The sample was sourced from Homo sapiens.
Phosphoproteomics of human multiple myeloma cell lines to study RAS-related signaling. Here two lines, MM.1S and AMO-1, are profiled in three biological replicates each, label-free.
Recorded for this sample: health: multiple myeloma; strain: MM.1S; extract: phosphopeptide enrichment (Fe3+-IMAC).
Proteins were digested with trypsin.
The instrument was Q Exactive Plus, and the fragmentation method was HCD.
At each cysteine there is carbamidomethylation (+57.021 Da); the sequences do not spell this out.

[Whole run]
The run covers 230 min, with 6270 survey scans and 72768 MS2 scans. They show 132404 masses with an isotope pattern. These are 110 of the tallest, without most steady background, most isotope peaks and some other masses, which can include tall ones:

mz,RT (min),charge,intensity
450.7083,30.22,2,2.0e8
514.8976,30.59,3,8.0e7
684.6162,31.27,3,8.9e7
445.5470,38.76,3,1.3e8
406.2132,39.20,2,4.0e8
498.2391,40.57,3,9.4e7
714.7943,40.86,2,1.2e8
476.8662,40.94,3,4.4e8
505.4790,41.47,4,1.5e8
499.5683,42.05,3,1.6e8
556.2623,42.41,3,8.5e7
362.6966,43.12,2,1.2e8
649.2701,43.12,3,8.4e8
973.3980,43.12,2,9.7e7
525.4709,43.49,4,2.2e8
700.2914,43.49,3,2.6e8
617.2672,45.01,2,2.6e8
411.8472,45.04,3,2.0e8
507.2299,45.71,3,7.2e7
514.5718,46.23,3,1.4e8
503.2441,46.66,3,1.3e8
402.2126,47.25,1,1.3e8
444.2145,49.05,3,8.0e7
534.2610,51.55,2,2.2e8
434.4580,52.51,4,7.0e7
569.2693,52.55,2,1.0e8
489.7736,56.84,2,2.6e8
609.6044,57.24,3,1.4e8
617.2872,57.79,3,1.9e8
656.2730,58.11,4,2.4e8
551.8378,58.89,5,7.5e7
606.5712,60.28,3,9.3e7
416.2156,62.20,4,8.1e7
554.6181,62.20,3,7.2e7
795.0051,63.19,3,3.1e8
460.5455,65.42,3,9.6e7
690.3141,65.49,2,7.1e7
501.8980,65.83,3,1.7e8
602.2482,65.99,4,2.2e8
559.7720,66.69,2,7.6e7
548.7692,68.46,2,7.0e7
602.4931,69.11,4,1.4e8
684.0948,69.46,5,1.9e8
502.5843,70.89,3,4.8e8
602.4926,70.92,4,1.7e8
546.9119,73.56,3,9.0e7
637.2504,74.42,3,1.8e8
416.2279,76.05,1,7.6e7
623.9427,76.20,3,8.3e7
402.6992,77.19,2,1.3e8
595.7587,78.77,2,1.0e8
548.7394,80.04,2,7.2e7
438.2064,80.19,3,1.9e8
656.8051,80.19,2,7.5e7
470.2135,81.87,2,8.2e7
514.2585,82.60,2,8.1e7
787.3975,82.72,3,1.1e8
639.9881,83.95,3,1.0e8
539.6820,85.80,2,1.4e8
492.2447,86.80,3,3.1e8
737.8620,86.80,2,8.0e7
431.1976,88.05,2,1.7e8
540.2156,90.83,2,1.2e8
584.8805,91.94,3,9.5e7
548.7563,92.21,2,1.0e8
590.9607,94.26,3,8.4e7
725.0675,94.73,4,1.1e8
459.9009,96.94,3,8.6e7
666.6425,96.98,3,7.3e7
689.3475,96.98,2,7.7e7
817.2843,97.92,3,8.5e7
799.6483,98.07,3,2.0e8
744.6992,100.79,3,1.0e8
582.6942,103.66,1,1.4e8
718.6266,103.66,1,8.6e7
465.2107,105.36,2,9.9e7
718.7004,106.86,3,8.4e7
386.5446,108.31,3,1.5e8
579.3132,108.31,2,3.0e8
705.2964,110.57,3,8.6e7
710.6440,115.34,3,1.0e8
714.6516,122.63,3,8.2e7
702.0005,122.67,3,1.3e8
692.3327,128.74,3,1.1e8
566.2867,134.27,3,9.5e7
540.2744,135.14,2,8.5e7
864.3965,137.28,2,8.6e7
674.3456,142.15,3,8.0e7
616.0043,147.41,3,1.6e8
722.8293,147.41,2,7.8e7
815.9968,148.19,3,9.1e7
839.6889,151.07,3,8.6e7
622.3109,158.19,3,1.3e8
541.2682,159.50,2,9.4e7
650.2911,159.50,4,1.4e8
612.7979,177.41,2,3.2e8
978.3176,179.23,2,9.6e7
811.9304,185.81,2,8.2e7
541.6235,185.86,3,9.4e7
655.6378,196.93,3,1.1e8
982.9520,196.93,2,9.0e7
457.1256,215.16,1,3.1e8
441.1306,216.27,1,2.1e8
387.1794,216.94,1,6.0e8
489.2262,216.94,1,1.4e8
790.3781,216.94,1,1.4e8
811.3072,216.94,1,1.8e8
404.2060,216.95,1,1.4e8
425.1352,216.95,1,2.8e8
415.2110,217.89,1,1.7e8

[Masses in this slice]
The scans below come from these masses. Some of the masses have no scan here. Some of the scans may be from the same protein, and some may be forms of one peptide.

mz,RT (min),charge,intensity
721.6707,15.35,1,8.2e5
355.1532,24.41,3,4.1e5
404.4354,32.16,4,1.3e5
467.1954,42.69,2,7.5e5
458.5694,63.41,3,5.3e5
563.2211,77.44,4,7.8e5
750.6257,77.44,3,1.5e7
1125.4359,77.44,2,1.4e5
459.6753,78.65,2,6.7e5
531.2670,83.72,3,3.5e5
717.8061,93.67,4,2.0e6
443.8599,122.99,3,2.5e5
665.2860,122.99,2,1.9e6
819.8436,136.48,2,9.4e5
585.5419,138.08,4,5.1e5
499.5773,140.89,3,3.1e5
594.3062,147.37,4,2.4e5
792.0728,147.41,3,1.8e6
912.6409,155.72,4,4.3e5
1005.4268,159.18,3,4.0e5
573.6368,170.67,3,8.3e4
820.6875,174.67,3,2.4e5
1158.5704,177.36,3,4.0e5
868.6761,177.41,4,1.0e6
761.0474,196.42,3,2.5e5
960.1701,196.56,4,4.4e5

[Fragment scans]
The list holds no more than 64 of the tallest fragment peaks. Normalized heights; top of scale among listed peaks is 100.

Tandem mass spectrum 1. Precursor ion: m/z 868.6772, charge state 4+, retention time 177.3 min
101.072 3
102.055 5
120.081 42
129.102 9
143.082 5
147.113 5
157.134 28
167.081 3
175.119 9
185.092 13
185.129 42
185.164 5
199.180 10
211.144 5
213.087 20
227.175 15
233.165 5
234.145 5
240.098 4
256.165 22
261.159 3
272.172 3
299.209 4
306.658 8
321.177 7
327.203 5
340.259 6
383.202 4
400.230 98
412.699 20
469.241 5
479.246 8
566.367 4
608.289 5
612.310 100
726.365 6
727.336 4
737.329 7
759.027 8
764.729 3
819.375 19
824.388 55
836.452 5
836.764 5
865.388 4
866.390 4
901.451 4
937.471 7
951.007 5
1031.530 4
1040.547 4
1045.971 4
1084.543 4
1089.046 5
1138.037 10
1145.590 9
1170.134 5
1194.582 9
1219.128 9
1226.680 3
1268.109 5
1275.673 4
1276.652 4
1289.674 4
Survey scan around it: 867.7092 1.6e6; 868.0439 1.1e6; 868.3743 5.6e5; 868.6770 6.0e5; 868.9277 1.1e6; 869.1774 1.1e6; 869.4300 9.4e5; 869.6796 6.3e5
Ion assignments: 101.072 -> imm Q, 102.055 -> imm E, 120.081 -> imm F, 143.082 -> internal-AA, 157.134 -> a2, 175.119 -> y1, 185.092 -> internal-PD-CO, 185.129 -> b2, 211.144 -> internal-LP, 213.087 -> internal-PD, 233.165 -> internal-LF-CO, 256.165 -> b3, 261.159 -> internal-LF, 299.209 -> a4, 306.658 -> y5++, 327.203 -> b4, 383.202 -> y3-NH3, 400.230 -> y3, 412.699 -> y7++, 469.241 -> y8++, 612.310 -> y5, 727.336 -> y6, 759.027 -> b21+++, 824.388 -> y7, 937.471 -> y8, 951.007 -> y17++, 1084.543 -> y9, 1089.046 -> b21-H3PO4++, 1138.037 -> b21++, 1145.590 -> b22-H3PO4++, 1194.582 -> b22++, 1219.128 -> b23-H3PO4++, 1268.109 -> b23++, 1275.673 -> b24-H3PO4++
Hits: {"LAAAEETAVS[+79.9663]PRKS[+79.9663]PRPAGPQLFLPDPDPQR": "low, 60%", "LAAAEET[+79.9663]AVSPRKS[+79.9663]PRPAGPQLFLPDPDPQR": "very low, 15%", "LAAAEET[+79.9663]AVS[+79.9663]PRKSPRPAGPQLFLPDPDPQR": "very low, 15%"}
Protein: Protein PAXX (PAXX, Q9BUH6)

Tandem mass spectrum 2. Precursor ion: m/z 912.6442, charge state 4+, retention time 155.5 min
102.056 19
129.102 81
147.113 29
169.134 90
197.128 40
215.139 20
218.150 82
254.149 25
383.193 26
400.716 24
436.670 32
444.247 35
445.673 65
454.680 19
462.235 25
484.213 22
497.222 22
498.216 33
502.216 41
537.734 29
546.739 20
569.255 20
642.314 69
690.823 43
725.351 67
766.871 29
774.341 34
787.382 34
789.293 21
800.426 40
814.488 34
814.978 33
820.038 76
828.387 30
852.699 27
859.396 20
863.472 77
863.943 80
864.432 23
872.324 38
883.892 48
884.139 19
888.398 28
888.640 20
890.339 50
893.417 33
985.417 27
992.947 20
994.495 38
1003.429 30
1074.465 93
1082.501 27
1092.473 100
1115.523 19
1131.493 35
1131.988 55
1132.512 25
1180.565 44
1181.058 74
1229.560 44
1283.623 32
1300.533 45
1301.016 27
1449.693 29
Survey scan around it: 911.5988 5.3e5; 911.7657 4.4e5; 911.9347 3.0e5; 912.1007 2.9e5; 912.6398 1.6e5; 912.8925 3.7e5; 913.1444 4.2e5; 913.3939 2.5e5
Ion assignments: no ion series assigned
Hits: no peptide assigned

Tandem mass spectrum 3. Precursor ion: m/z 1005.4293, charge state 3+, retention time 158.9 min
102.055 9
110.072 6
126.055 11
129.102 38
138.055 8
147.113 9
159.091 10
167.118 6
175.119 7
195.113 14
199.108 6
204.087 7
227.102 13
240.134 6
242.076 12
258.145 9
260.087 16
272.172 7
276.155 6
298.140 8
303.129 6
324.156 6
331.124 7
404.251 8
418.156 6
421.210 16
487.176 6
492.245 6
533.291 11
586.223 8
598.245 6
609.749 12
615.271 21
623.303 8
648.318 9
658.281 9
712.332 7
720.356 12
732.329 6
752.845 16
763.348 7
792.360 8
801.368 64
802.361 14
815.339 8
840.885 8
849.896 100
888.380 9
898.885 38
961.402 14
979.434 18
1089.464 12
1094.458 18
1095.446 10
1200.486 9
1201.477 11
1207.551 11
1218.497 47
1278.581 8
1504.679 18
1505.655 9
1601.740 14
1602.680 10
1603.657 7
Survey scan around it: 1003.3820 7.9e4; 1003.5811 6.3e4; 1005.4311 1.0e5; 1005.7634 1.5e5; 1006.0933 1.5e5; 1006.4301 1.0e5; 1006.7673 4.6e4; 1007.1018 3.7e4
Ion assignments: 102.055 -> imm E, 129.102 -> y1-H2O, 147.113 -> y1, 159.091 -> imm W, 167.118 -> internal-PP-CO, 195.113 -> internal-PP, 199.108 -> internal-EP-CO, 227.102 -> internal-EP, 242.076 -> b3-H2O, 258.145 -> y2-H2O, 260.087 -> b3, 276.155 -> y2, 298.140 -> internal-PEA, 303.129 -> a4, 324.156 -> internal-EPP, 331.124 -> b4, 404.251 -> y3, 418.156 -> b5, 421.210 -> internal-EPPP, 487.176 -> internal-NDQE, 492.245 -> internal-PPPEA, 533.291 -> y4, 586.223 -> b6-H2O, 609.749 -> b11++, 623.303 -> internal-PPEALD, 648.318 -> y5, 658.281 -> b12++, 732.329 -> b7, 752.845 -> y13-H3PO4++, 763.348 -> y6, 801.368 -> y14-H3PO4++, 849.896 -> y15-H3PO4++, 898.885 -> y15++, 961.402 -> b9, 979.434 -> y8-H3PO4, 1089.464 -> b10, 1094.458 -> y9-H3PO4, 1200.486 -> b11-H2O, 1201.477 -> b11-NH3, 1207.551 -> y10-H3PO4, 1218.497 -> b11, 1278.581 -> y11-H3PO4, 1504.679 -> y13-H3PO4, 1601.740 -> y14-H3PO4
Hits: {"GSDASWKNDQEPPPEALDFS[+79.9663]DDEKEK": "high, 99%"}
Protein: H/ACA ribonucleoprotein complex non-core subunit NAF1 (NAF1, Q96HR8)

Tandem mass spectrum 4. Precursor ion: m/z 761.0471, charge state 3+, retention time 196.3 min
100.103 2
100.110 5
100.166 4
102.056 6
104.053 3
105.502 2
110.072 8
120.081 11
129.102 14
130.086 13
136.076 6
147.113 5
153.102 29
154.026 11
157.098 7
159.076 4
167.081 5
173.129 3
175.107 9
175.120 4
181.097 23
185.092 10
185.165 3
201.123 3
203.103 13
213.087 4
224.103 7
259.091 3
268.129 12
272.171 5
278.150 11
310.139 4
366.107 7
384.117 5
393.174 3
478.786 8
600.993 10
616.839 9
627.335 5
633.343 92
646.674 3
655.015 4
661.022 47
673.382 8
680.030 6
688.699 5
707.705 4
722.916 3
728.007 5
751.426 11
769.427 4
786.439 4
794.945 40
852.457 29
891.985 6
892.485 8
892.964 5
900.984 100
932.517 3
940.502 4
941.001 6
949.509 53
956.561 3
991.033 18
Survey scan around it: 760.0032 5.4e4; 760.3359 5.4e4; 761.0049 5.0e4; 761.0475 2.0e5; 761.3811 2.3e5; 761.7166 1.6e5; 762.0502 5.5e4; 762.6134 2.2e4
Ion assignments: 102.056 -> imm E, 120.081 -> imm F, 129.102 -> internal-GV-CO, 157.098 -> internal-GV, 173.129 -> internal-IS-CO, 175.107 -> a2, 175.120 -> y1, 185.092 -> b2-H2O, 201.123 -> internal-IS, 203.103 -> b2, 213.087 -> internal-PD, 272.171 -> y2, 310.139 -> internal-PPD, 366.107 -> b3-H2O, 384.117 -> b3, 478.786 -> y9++, 616.839 -> y11++, 633.343 -> y18+++, 673.382 -> y12++, 722.916 -> y13++, 751.426 -> y14++, 769.427 -> y7-NH3, 794.945 -> y15++, 852.457 -> y16++, 891.985 -> y17-H2O++, 892.485 -> y17-H2O++ M+1, 900.984 -> y17++, 940.502 -> y18-H2O++, 941.001 -> y18-NH3++, 949.509 -> y18++, 956.561 -> y9, 991.033 -> y19-H3PO4++
Hits: {"TTT[+79.9663]PPDSGVLFEGLGISTRPR": "high, 98%"}
Protein: E3 ubiquitin-protein ligase Topors (TOPORS, Q9NS56)

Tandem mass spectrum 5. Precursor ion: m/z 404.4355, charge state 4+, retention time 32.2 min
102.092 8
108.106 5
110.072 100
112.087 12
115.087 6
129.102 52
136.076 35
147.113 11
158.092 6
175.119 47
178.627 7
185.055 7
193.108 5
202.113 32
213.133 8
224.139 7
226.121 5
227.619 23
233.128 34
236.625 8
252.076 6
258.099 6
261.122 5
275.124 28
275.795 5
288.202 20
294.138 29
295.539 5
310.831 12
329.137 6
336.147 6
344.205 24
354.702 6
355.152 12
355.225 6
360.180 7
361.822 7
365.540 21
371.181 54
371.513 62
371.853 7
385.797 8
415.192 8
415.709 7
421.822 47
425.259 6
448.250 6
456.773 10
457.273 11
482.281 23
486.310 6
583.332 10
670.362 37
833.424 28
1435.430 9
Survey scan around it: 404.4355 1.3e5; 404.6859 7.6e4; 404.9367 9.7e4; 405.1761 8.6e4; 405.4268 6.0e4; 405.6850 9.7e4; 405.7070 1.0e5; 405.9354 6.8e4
Ion assignments: 110.072 -> imm H, 112.087 -> imm R-NH3, 136.076 -> imm Y, 158.092 -> y1-NH3, 175.119 -> y1, 193.108 -> b3-H2O++, 202.113 -> b3++, 213.133 -> y3++, 233.128 -> y4-NH3++, 236.625 -> b4-H3PO4++, 261.122 -> internal-PY, 275.124 -> b2, 288.202 -> y2, 294.138 -> b5-H3PO4++, 310.831 -> y8+++, 425.259 -> y3, 482.281 -> y4, 583.332 -> y5, 670.362 -> y6, 833.424 -> y7
Hits: {"HHKS[+79.9663]DPYSTGHLR": "high, 99%"}
Protein: Bromodomain-containing protein 4 (BRD4, O60885)

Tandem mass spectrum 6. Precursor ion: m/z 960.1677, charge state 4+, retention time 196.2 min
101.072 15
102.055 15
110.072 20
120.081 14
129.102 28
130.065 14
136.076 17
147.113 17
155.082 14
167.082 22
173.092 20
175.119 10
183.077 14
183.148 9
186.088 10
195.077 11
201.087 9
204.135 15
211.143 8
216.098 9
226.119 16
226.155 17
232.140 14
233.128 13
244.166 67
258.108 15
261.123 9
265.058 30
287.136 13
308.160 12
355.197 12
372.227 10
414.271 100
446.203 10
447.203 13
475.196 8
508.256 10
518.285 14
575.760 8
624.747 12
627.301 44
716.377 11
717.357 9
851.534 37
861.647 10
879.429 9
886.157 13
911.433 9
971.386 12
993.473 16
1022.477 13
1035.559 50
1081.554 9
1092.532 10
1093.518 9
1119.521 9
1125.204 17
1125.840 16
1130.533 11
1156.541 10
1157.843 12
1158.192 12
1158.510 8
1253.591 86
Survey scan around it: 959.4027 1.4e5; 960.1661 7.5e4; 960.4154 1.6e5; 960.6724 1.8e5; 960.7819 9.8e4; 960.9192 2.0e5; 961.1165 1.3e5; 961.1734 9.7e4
Ion assignments: 101.072 -> imm Q, 102.055 -> a1, 110.072 -> imm H, 120.081 -> imm F, 129.102 -> y1-H2O, 147.113 -> y1, 173.092 -> a2, 183.077 -> b2-H2O, 201.087 -> b2, 226.155 -> y2-H2O, 244.166 -> y2, 355.197 -> y3-NH3, 372.227 -> y3, 475.196 -> internal-PS[+79.9663]PL, 518.285 -> y9++, 971.386 -> b16++, 1022.477 -> y17++, 1035.559 -> y9
Hits: {"EAPS[+79.9663]PLMIHS[+79.9663]PQMSQFQSLTHQS[+79.9663]PPQQNVQPK": "very low, 25%", "EAPS[+79.9663]PLMIHS[+79.9663]PQMSQFQS[+79.9663]LTHQSPPQQNVQPK": "very low, 5%", "EAPS[+79.9663]PLMIHSPQMS[+79.9663]QFQSLTHQS[+79.9663]PPQQNVQPK": "very low, 5%"}
Protein: Bromodomain-containing protein 4 (BRD4, O60885), if the peptide is right

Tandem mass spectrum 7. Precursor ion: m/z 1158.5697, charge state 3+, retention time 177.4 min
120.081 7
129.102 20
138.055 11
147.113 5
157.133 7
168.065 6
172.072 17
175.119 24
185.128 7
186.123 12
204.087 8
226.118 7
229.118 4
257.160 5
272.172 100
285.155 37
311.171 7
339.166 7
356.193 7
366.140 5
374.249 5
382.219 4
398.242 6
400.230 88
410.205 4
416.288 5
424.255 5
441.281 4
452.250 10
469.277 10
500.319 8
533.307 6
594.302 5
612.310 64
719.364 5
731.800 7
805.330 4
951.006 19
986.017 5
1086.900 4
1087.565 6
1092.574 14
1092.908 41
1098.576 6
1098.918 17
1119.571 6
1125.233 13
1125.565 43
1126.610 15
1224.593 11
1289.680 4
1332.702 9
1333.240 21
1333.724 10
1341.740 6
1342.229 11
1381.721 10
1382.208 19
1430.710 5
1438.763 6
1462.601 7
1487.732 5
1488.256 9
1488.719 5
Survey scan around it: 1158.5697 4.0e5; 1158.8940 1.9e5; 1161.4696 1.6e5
Ion assignments: 120.081 -> imm F, 157.133 -> a2, 175.119 -> y1, 185.128 -> b2, 226.118 -> internal-PAG, 382.219 -> y3-H2O, 400.230 -> y3, 594.302 -> y5-H2O, 612.310 -> y5, 951.006 -> y17++, 1125.233 -> precursor-H3PO4+++, 1125.565 -> precursor-H3PO4+++ M+1, 1487.732 -> b28-H3PO4++
Hits: {"LAAAEETAVS[+79.9663]PRKS[+79.9663]PRPAGPQLFLPDPDPQR picked at isotope +2": "low, 45%", "LAAAEET[+79.9663]AVSPRKS[+79.9663]PRPAGPQLFLPDPDPQR picked at isotope +2": "very low, 10%", "LAAAEET[+79.9663]AVS[+79.9663]PRKSPRPAGPQLFLPDPDPQR picked at isotope +2": "very low, 5%"}
Protein: Protein PAXX (PAXX, Q9BUH6), if the peptide is right

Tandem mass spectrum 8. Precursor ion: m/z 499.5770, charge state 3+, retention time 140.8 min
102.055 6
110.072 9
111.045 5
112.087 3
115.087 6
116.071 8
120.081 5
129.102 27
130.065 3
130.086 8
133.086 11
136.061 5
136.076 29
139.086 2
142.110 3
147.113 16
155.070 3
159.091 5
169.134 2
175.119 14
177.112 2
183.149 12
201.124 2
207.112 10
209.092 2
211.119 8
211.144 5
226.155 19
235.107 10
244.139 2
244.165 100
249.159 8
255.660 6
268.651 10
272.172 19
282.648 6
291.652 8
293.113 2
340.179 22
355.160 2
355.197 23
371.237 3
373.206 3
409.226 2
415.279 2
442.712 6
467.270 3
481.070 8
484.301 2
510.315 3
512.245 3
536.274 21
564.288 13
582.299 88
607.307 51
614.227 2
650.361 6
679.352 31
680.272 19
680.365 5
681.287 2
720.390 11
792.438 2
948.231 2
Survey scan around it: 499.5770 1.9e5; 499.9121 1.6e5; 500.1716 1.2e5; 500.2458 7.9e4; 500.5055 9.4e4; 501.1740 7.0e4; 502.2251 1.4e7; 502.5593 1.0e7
Ion assignments: 102.055 -> imm E, 112.087 -> imm R-NH3, 129.102 -> y1-H2O, 130.086 -> y1-NH3, 136.076 -> imm Y, 147.113 -> y1, 183.149 -> internal-PL-CO, 207.112 -> internal-AY-CO, 211.119 -> b2-NH3, 211.144 -> internal-PL, 226.155 -> y2-H2O, 235.107 -> internal-AY, 244.165 -> y2, 291.652 -> b6-H3PO4++, 293.113 -> internal-YE, 340.179 -> b7-H3PO4++, 355.197 -> y3-H2O, 373.206 -> y3, 409.226 -> y7++, 467.270 -> b5-H3PO4, 536.274 -> y4, 582.299 -> b6-H3PO4, 607.307 -> y5, 679.352 -> b7-H3PO4, 680.272 -> b6, 720.390 -> y6, 792.438 -> b8-H3PO4
Hits: {"ARIGS[+79.9663]DPLAYEPK": "high, 99%"}
Protein: Sodium/hydrogen exchanger 1 (SLC9A1, P19634)

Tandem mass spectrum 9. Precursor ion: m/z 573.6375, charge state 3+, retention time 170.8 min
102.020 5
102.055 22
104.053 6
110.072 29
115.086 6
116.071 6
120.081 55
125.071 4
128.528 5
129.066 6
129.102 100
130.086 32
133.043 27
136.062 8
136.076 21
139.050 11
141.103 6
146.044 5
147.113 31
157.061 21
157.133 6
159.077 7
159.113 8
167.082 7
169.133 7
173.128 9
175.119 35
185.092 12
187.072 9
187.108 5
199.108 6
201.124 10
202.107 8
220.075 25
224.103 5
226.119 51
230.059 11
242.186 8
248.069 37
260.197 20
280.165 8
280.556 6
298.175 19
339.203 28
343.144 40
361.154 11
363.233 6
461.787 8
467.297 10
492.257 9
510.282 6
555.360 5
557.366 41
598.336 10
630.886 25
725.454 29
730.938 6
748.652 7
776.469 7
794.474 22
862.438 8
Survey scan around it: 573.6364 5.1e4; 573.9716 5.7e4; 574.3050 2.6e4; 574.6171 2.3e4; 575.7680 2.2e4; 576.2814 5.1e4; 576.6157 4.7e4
Ion assignments: 129.102 -> y1-H2O, 130.086 -> y1-NH3, 133.043 -> a1, 147.113 -> y1, 220.075 -> a2, 230.059 -> b2-H2O, 242.186 -> y2-H2O, 248.069 -> b2, 260.197 -> y2, 280.165 -> internal-SLP-H2O, 298.175 -> internal-SLP, 339.203 -> internal-LPQ, 343.144 -> b3-H2O, 361.154 -> b3, 363.233 -> y7++, 461.787 -> y9-H3PO4++, 467.297 -> internal-PQLK, 557.366 -> y5, 630.886 -> y12-H3PO4++, 725.454 -> y7, 794.474 -> y8-H3PO4
Hits: {"CSLPQLKS[+79.9663]PAPSILK": "high, 99%"}
Protein: Kinesin-like protein KIF14 (KIF14, Q15058)

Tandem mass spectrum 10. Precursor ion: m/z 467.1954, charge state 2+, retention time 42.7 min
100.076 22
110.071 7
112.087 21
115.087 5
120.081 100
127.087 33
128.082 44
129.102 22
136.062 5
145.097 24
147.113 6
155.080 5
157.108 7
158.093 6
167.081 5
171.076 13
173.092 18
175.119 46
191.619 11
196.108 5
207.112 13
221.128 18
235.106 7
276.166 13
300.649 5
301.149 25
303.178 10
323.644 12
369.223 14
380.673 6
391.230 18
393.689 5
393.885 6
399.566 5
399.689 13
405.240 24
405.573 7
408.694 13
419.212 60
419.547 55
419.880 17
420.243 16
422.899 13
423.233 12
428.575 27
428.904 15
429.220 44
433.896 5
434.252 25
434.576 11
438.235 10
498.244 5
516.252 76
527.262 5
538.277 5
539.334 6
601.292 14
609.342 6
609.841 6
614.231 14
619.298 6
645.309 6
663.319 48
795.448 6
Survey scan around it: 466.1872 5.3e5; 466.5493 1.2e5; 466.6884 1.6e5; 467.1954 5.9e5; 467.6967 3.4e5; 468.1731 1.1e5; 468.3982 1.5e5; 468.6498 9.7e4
Ion assignments: 112.087 -> imm R-NH3, 120.081 -> imm F, 145.097 -> a2, 155.080 -> b2-H2O, 157.108 -> y1-H2O, 158.093 -> y1-NH3, 173.092 -> b2, 175.119 -> y1, 303.178 -> y3, 429.220 -> y5-H3PO4, 516.252 -> y6-H3PO4, 614.231 -> y6, 663.319 -> y7-H3PO4
Hits: {"ATFSGS[+79.9663]AGR": "fairly high, 90%", "ATFS[+79.9663]GSAGR": "very low, 10%"}
Protein: Insulin receptor substrate 2 (IRS2, Q9Y4H2)

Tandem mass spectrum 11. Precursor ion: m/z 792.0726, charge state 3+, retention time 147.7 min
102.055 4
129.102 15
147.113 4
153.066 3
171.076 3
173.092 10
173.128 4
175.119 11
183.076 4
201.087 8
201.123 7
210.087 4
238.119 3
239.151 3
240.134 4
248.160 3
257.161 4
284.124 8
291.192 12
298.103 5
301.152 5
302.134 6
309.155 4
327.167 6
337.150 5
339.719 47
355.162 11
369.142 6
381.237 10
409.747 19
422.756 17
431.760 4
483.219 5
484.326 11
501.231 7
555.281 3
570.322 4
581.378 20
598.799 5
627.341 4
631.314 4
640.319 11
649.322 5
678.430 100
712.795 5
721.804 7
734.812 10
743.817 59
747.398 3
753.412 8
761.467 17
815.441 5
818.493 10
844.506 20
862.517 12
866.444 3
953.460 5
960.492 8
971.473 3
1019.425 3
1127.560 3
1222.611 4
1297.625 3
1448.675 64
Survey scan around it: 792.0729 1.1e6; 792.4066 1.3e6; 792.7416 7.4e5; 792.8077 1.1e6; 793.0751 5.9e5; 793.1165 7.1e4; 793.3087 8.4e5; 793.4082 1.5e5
Ion assignments: 102.055 -> a1, 173.092 -> a2, 173.128 -> internal-TV-CO, 175.119 -> y1, 183.076 -> b2-H2O, 201.087 -> b2, 201.123 -> internal-TV, 257.161 -> y2-NH3, 284.124 -> b3-H2O, 291.192 -> y5++, 301.152 -> internal-TAQ, 302.134 -> b3, 339.719 -> y6++, 355.162 -> b4-H2O, 381.237 -> y7-H3PO4++, 431.760 -> y8-H3PO4++, 483.219 -> b5-H2O, 484.326 -> y4, 501.231 -> b5, 555.281 -> b12-H2O++, 581.378 -> y5, 598.799 -> b13-H2O++, 649.322 -> b14-H2O++, 678.430 -> y6, 761.467 -> y7-H3PO4, 862.517 -> y8-H3PO4, 866.444 -> b9-H2O, 960.492 -> y8, 971.473 -> b10, 1127.560 -> b12
Hits: {"EATAQKPTGSVGSTVTT[+79.9663]PPPLVR": "high, 98%"}
Protein: Transcriptional repressor p66-alpha (GATAD2A, Q86YP4)

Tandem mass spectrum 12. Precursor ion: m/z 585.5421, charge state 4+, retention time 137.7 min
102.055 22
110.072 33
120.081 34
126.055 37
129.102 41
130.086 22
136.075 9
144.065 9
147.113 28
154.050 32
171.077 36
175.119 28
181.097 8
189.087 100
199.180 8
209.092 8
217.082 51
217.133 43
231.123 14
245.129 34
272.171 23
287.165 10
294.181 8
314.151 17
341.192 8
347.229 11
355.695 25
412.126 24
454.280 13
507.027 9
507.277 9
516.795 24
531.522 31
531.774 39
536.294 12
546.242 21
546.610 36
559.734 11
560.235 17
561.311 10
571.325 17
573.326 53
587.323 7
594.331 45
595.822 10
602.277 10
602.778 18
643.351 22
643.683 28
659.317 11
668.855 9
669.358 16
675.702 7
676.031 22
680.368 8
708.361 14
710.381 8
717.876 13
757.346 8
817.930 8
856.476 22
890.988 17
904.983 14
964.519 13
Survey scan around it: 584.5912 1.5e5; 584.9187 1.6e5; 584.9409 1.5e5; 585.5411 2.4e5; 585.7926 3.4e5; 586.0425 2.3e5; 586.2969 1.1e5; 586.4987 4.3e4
Ion assignments: 102.055 -> imm E, 110.072 -> imm H, 120.081 -> imm F, 129.102 -> y1-H2O, 130.086 -> y1-NH3, 147.113 -> y1, 189.087 -> a2, 217.082 -> b2, 287.165 -> y5++, 347.229 -> y3, 355.695 -> y6++, 412.126 -> internal-PFS[+79.9663], 454.280 -> internal-PSLR, 516.795 -> y9++, 531.522 -> y18++++, 531.774 -> y18++++ M+1, 571.325 -> y15+++, 573.326 -> y5, 680.368 -> internal-PSLRPE, 708.361 -> y18+++, 710.381 -> y6, 856.476 -> y15++, 890.988 -> y16-H3PO4++, 964.519 -> y17-H3PO4++
Hits: {"SEPFS[+79.9663]PSLRPEPPKHPESIK": "fairly high, 85%"}
Protein: Bromodomain-containing protein 4 (BRD4, O60885)

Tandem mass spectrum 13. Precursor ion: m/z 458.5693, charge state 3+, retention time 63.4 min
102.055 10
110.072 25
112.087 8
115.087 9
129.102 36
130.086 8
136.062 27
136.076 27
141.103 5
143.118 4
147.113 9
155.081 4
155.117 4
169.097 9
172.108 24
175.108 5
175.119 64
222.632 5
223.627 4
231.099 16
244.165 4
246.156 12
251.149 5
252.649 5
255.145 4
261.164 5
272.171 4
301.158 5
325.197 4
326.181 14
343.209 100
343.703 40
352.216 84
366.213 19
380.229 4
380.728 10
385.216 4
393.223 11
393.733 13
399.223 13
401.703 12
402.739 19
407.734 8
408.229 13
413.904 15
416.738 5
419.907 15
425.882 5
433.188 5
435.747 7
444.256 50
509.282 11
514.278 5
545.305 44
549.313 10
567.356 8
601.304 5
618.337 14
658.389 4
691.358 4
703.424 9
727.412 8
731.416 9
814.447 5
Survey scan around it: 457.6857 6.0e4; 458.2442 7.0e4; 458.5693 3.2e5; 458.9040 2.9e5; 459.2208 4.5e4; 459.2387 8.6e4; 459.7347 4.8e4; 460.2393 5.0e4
Ion assignments: 112.087 -> imm R-NH3, 136.076 -> imm Y, 141.103 -> internal-PA-CO, 169.097 -> internal-PA, 172.108 -> y3++, 175.119 -> y1, 222.632 -> y4++, 246.156 -> y2, 325.197 -> y3-H2O, 326.181 -> y3-NH3, 343.209 -> y3, 366.213 -> b6-H3PO4++, 416.738 -> b7-H3PO4++, 444.256 -> y4, 545.305 -> y5, 549.313 -> b4, 618.337 -> b5-H3PO4, 658.389 -> y6, 727.412 -> y7-H3PO4, 731.416 -> b6-H3PO4
Hits: {"KRTYS[+79.9663]LTTPAR": "high, 98%"}
Protein: Insulin receptor substrate 2 (IRS2, Q9Y4H2)

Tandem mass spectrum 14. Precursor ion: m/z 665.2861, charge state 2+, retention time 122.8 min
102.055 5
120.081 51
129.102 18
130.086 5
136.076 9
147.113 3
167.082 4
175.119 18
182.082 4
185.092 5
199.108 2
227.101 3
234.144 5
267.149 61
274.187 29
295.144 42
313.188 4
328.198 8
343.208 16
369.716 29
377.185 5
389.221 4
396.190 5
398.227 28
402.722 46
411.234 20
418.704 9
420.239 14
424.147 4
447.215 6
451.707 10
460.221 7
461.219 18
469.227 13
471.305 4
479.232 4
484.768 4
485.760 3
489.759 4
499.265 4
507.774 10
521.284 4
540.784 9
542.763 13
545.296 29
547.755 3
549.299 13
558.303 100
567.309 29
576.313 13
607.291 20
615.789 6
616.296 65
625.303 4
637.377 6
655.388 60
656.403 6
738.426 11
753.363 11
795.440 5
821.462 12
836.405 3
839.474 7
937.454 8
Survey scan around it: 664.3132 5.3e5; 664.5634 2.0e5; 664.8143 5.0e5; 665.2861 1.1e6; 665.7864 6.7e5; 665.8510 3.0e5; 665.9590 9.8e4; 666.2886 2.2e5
Ion assignments: 120.081 -> imm F, 167.082 -> internal-PS-H2O, 175.119 -> y1, 185.092 -> internal-PS, 267.149 -> a2, 274.187 -> y2, 295.144 -> b2, 313.188 -> internal-PSK, 328.198 -> y6-H3PO4++, 343.208 -> y3-H3PO4, 377.185 -> y6++, 396.190 -> b3, 418.704 -> y7-H3PO4++, 469.227 -> y8-H3PO4++, 471.305 -> y4-H3PO4, 479.232 -> b4-H3PO4, 542.763 -> y9-H3PO4++, 616.296 -> precursor-H3PO4++, 655.388 -> y6-H3PO4, 753.363 -> y6, 836.405 -> y7-H3PO4, 937.454 -> y8-H3PO4
Hits: {"FFTT[+79.9663]PSKS[+79.9663]VR": "high, 98%"}
Protein: Ribosomal L1 domain-containing protein 1 (RSL1D1, O76021)

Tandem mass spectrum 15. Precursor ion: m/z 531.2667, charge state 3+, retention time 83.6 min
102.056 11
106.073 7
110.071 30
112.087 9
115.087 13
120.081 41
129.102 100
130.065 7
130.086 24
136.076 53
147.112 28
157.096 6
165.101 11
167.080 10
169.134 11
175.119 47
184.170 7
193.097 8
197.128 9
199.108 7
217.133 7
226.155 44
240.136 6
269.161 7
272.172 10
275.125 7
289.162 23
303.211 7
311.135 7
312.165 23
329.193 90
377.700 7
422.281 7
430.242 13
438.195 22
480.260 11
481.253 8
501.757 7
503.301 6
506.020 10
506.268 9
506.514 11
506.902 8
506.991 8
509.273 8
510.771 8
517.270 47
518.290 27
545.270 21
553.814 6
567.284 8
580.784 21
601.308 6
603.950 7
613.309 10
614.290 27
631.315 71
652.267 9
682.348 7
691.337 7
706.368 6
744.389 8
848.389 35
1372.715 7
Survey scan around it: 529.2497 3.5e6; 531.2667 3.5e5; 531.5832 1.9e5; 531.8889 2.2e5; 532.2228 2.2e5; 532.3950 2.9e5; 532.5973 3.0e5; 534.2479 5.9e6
Ion assignments: 112.087 -> imm R-NH3, 165.101 -> y3++, 175.119 -> y1, 312.165 -> y3-NH3, 329.193 -> y3, 430.242 -> y4, 517.270 -> y5, 613.309 -> y6-H2O, 614.290 -> y6-NH3, 631.315 -> y6, 652.267 -> b6, 744.389 -> y7, 848.389 -> b8
Hits: {"SGTT[+79.9663]PKPVINSTPGR": "low, 60%", "SGT[+79.9663]TPKPVINSTPGR": "very low, 20%", "S[+79.9663]GTTPKPVINSTPGR": "very low, 15%"}
Protein: Cell division cycle 5-like protein (CDC5L, Q99459)

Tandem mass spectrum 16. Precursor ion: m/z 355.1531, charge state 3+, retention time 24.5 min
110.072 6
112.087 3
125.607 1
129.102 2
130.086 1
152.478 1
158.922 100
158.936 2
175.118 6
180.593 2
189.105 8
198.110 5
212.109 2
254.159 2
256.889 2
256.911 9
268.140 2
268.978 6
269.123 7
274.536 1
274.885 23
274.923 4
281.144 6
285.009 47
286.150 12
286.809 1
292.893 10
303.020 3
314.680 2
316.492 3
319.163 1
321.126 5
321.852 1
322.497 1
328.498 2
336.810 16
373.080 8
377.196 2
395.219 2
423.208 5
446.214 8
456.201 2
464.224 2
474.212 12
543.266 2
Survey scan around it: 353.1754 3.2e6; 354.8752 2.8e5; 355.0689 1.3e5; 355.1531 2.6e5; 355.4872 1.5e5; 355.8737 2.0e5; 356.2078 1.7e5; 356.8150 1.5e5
Ion assignments: no ion series assigned
Hits: unknown

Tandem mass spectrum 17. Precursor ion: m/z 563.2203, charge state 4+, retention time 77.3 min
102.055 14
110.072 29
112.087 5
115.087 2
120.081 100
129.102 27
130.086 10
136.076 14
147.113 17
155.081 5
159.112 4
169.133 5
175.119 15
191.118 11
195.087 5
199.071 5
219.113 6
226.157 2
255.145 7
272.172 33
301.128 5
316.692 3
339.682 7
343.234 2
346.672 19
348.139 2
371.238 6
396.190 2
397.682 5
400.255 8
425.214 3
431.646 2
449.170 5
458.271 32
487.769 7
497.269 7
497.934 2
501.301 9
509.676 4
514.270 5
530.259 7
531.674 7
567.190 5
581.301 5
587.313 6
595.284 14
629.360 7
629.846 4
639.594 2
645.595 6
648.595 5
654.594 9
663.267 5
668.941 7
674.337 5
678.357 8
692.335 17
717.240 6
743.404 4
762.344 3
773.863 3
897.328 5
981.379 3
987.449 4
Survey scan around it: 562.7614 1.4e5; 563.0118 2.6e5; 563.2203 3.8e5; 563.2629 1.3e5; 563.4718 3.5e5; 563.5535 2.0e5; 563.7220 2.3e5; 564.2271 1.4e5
Ion assignments: 102.055 -> imm E, 110.072 -> imm H, 120.081 -> imm F, 129.102 -> y1-H2O, 130.086 -> y1-NH3, 147.113 -> y1, 191.118 -> a2, 219.113 -> b2, 343.234 -> y3, 400.255 -> y4, 501.301 -> y5, 629.360 -> y7, 743.404 -> y8
Hits: {"FAS[+79.9663]DDEHDEHDENGATGPVK": "fairly high, 90%"}
Protein: Lupus La protein (SSB, P05455)

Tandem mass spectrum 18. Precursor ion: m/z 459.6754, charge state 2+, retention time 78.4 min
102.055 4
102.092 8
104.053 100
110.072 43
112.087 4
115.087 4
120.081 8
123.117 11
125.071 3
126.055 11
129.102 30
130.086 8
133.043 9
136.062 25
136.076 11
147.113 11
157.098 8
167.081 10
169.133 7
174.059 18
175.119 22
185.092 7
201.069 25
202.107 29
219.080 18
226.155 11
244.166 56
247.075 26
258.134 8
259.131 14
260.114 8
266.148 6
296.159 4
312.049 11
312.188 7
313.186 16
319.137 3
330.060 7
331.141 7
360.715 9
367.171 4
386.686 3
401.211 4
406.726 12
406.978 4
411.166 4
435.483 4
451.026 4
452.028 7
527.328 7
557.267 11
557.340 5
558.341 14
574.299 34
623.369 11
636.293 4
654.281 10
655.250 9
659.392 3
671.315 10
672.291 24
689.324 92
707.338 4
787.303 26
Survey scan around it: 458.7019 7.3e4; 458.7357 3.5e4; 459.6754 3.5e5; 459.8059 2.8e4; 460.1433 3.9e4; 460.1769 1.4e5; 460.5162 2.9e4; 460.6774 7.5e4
Ion assignments: 104.053 -> imm M, 120.081 -> imm F, 129.102 -> y1-H2O, 130.086 -> y1-NH3, 147.113 -> y1, 219.080 -> a2, 226.155 -> y2-H2O, 244.166 -> y2, 247.075 -> b2, 313.186 -> y3-H3PO4, 411.166 -> y3, 574.299 -> y5-H3PO4, 655.250 -> y5-NH3, 689.324 -> y6-H3PO4, 787.303 -> y6
Hits: {"MDNFS[+79.9663]PK": "high, 99%"}
Protein: E3 ubiquitin-protein ligase Topors (TOPORS, Q9NS56)

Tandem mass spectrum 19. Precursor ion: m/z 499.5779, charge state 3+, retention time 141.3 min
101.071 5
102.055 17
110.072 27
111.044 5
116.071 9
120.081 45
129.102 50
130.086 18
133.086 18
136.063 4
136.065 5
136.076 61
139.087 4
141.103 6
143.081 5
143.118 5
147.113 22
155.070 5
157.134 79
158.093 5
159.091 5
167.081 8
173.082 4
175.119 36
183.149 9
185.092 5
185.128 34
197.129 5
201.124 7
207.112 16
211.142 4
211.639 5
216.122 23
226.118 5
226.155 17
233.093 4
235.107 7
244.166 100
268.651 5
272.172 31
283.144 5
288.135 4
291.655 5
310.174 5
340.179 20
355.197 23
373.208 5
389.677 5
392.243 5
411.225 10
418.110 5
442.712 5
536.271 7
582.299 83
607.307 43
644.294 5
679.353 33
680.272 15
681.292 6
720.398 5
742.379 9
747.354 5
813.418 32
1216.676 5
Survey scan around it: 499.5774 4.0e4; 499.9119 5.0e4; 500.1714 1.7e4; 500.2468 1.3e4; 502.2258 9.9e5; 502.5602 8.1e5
The same precursor as scan 8 and at about the same time. Recurring here: scan 8's b6, y1, y2, y3, y4, y5 and y6.
Ion assignments: 102.055 -> imm E, 129.102 -> y1-H2O, 130.086 -> y1-NH3, 136.076 -> imm Y, 147.113 -> y1, 157.134 -> internal-LA-CO, 183.149 -> internal-PL-CO, 185.128 -> internal-LA, 207.112 -> internal-AY-CO, 211.142 -> internal-PL, 226.155 -> y2-H2O, 235.107 -> internal-AY, 244.166 -> y2, 291.655 -> b6-H3PO4++, 340.179 -> b7-H3PO4++, 355.197 -> y3-H2O, 373.208 -> y3, 536.271 -> y4, 582.299 -> b6-H3PO4, 607.307 -> y5, 679.353 -> b7-H3PO4, 680.272 -> b6, 720.398 -> y6
Hits: {"ARIGS[+79.9663]DPLAYEPK": "high, 99%"}
Protein: Sodium/hydrogen exchanger 1 (SLC9A1, P19634)

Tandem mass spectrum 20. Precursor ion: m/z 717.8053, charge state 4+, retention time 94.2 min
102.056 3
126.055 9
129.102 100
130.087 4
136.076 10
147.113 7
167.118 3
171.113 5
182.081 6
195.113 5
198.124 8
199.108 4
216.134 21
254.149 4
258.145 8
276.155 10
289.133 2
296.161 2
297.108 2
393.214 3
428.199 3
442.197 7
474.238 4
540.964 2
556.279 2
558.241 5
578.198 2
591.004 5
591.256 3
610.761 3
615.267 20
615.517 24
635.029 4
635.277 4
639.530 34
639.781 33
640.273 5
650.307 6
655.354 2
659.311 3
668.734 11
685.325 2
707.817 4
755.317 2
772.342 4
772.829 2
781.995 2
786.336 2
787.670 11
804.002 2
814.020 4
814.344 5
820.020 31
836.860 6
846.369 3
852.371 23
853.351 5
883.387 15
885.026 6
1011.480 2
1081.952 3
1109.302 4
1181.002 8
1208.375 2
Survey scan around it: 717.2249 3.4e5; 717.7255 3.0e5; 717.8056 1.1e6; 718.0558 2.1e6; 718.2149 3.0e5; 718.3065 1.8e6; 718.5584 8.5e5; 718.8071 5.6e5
Ion assignments: 102.056 -> imm E, 129.102 -> y1-H2O, 130.087 -> y1-NH3, 136.076 -> imm Y, 147.113 -> y1, 198.124 -> b2-H2O, 199.108 -> b2-NH3, 216.134 -> b2, 254.149 -> b5++, 258.145 -> y2-H2O, 276.155 -> y2, 296.161 -> b3-NH3, 393.214 -> b4-NH3, 442.197 -> y7++, 556.279 -> internal-PPPTY, 558.241 -> y13+++, 650.307 -> y10++, 707.817 -> y11++, 772.342 -> y12++, 786.336 -> y6, 836.860 -> y13++, 883.387 -> y7, 885.026 -> y21+++, 1011.480 -> y8, 1081.952 -> y17-H3PO4++, 1181.002 -> y19-H3PO4++
Hits: {"SKPPPTYES[+79.9663]EEEDKCKPMSYEEK": "medium, 80%", "SKPPPT[+79.9663]YESEEEDKCKPMSYEEK": "very low, 10%", "SKPPPTY[+79.9663]ESEEEDKCKPMSYEEK": "very low, 10%"}
Protein: Bromodomain-containing protein 4 (BRD4, O60885)

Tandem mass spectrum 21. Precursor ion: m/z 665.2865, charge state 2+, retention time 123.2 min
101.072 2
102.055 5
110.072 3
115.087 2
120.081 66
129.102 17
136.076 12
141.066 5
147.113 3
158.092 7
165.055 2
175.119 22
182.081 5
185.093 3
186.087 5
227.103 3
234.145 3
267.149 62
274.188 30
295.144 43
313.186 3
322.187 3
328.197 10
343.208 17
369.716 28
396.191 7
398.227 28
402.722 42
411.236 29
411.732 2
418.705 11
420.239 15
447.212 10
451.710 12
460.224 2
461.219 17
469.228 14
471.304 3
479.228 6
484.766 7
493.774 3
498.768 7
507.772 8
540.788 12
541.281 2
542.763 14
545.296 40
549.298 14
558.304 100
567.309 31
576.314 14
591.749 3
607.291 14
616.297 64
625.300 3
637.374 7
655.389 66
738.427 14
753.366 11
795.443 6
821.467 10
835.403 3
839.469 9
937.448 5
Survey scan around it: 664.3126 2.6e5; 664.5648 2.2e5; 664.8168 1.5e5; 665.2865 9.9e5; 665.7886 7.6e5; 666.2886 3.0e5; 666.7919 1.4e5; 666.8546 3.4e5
The same precursor as scan 14 and at about the same time. Shared peaks include scan 14's b2, b3, y1, y2 and y6.
Ion assignments: 120.081 -> imm F, 158.092 -> y1-NH3, 175.119 -> y1, 185.093 -> internal-PS, 267.149 -> a2, 274.188 -> y2, 295.144 -> b2, 313.186 -> internal-PSK, 328.197 -> y6-H3PO4++, 343.208 -> y3-H3PO4, 396.191 -> b3, 418.705 -> y7-H3PO4++, 469.228 -> y8-H3PO4++, 471.304 -> y4-H3PO4, 479.228 -> b4-H3PO4, 542.763 -> y9-H3PO4++, 591.749 -> y9++, 616.297 -> precursor-H3PO4++, 655.389 -> y6-H3PO4, 753.366 -> y6, 937.448 -> y8-H3PO4
Hits: {"FFTT[+79.9663]PSKS[+79.9663]VR": "fairly high, 95%"}
Protein: Ribosomal L1 domain-containing protein 1 (RSL1D1, O76021)

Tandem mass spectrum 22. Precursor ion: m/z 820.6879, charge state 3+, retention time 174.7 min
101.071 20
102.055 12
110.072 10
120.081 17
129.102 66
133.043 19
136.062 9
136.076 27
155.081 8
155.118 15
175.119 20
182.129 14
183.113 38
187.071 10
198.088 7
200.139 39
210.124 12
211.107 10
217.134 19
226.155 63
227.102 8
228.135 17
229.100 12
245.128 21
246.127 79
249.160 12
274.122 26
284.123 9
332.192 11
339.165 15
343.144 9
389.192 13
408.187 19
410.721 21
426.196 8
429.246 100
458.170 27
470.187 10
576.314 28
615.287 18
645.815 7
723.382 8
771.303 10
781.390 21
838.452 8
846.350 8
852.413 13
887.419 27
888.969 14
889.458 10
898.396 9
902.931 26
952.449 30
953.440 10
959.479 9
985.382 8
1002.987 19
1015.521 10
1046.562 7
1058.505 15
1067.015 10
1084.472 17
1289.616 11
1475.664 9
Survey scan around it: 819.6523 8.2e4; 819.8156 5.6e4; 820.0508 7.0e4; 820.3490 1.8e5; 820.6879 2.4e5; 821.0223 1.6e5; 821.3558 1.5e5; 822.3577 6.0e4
Ion assignments: 101.071 -> imm Q, 102.055 -> imm E, 110.072 -> imm H, 120.081 -> imm F, 133.043 -> a1, 187.071 -> y2-NH3, 246.127 -> a2, 274.122 -> b2, 284.123 -> internal-EPG, 332.192 -> y3, 343.144 -> b3-H3PO4, 389.192 -> internal-PGPH, 410.721 -> y7++, 429.246 -> y4, 458.170 -> b4-H3PO4, 470.187 -> internal-PGEGE, 576.314 -> y5, 615.287 -> internal-PGPHPE, 723.382 -> y6, 846.350 -> b8-H3PO4, 952.449 -> y18++, 1289.616 -> y12
Hits: {"CLS[+79.9663]DPGPHPEPGEGEPFFPKGQ picked at isotope +1": "fairly high, 90%"}
Protein: Sodium/hydrogen exchanger 1 (SLC9A1, P19634)

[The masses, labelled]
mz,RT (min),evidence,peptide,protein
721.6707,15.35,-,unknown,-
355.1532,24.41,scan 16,unknown,-
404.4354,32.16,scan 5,HHKS[+79.9663]DPYSTGHLR,BRD4
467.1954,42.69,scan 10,ATFSGS[+79.9663]AGR (site uncertain),IRS2
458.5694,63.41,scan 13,KRTYS[+79.9663]LTTPAR,IRS2
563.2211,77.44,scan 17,FAS[+79.9663]DDEHDEHDENGATGPVK,SSB
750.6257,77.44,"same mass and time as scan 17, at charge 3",FAS[+79.9663]DDEHDEHDENGATGPVK,SSB
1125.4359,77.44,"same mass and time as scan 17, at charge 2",FAS[+79.9663]DDEHDEHDENGATGPVK,SSB
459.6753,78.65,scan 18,MDNFS[+79.9663]PK,TOPORS
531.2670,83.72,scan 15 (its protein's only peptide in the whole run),SGTT[+79.9663]PKPVINSTPGR (site uncertain),CDC5L (rests on one peptide)
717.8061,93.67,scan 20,SKPPPTYES[+79.9663]EEEDKCKPMSYEEK (site uncertain),BRD4
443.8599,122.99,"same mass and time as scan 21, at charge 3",FFTT[+79.9663]PSKS[+79.9663]VR,RSL1D1
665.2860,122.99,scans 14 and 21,FFTT[+79.9663]PSKS[+79.9663]VR,RSL1D1
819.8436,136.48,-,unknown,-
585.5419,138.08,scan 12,SEPFS[+79.9663]PSLRPEPPKHPESIK,BRD4
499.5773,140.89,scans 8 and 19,ARIGS[+79.9663]DPLAYEPK,SLC9A1
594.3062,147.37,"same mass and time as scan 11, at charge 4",EATAQKPTGSVGSTVTT[+79.9663]PPPLVR,GATAD2A
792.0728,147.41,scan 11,EATAQKPTGSVGSTVTT[+79.9663]PPPLVR,GATAD2A
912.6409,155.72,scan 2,unknown,-
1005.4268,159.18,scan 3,GSDASWKNDQEPPPEALDFS[+79.9663]DDEKEK,NAF1
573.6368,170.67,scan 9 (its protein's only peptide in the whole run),CSLPQLKS[+79.9663]PAPSILK,KIF14 (rests on one peptide)
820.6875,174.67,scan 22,CLS[+79.9663]DPGPHPEPGEGEPFFPKGQ picked at isotope +1,SLC9A1
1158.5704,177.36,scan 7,LAAAEETAVS[+79.9663]PRKS[+79.9663]PRPAGPQLFLPDPDPQR picked at isotope +2 (only a guess),"PAXX, if the peptide is right"
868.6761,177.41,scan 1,LAAAEETAVS[+79.9663]PRKS[+79.9663]PRPAGPQLFLPDPDPQR (site uncertain),PAXX
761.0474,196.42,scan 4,TTT[+79.9663]PPDSGVLFEGLGISTRPR,TOPORS
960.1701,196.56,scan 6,EAPS[+79.9663]PLMIHS[+79.9663]PQMSQFQSLTHQS[+79.9663]PPQQNVQPK (only a guess),"BRD4, if the peptide is right"

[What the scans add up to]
- Scans 4 and 18: 2 peptides of E3 ubiquitin-protein ligase Topors (TOPORS, Q9NS56). These scans cover residues 77-83 and 203-223 of its 1045 residues.
- Scans 5, 12 and 20: 3 peptides of Bromodomain-containing protein 4 (BRD4, O60885). These scans cover residues 593-615, 1048-1060 and 1122-1141 of its 1362 residues. Scan 6 may belong here too.
- Scans 8, 19 and 22: 2 peptides of Sodium/hydrogen exchanger 1 (SLC9A1, P19634). These scans cover residues 699-711 and 794-815 of its 815 residues.
- Scans 10 and 13: 2 peptides of Insulin receptor substrate 2 (IRS2, Q9Y4H2). These scans cover residues 573-583 and 603-611 of its 1338 residues.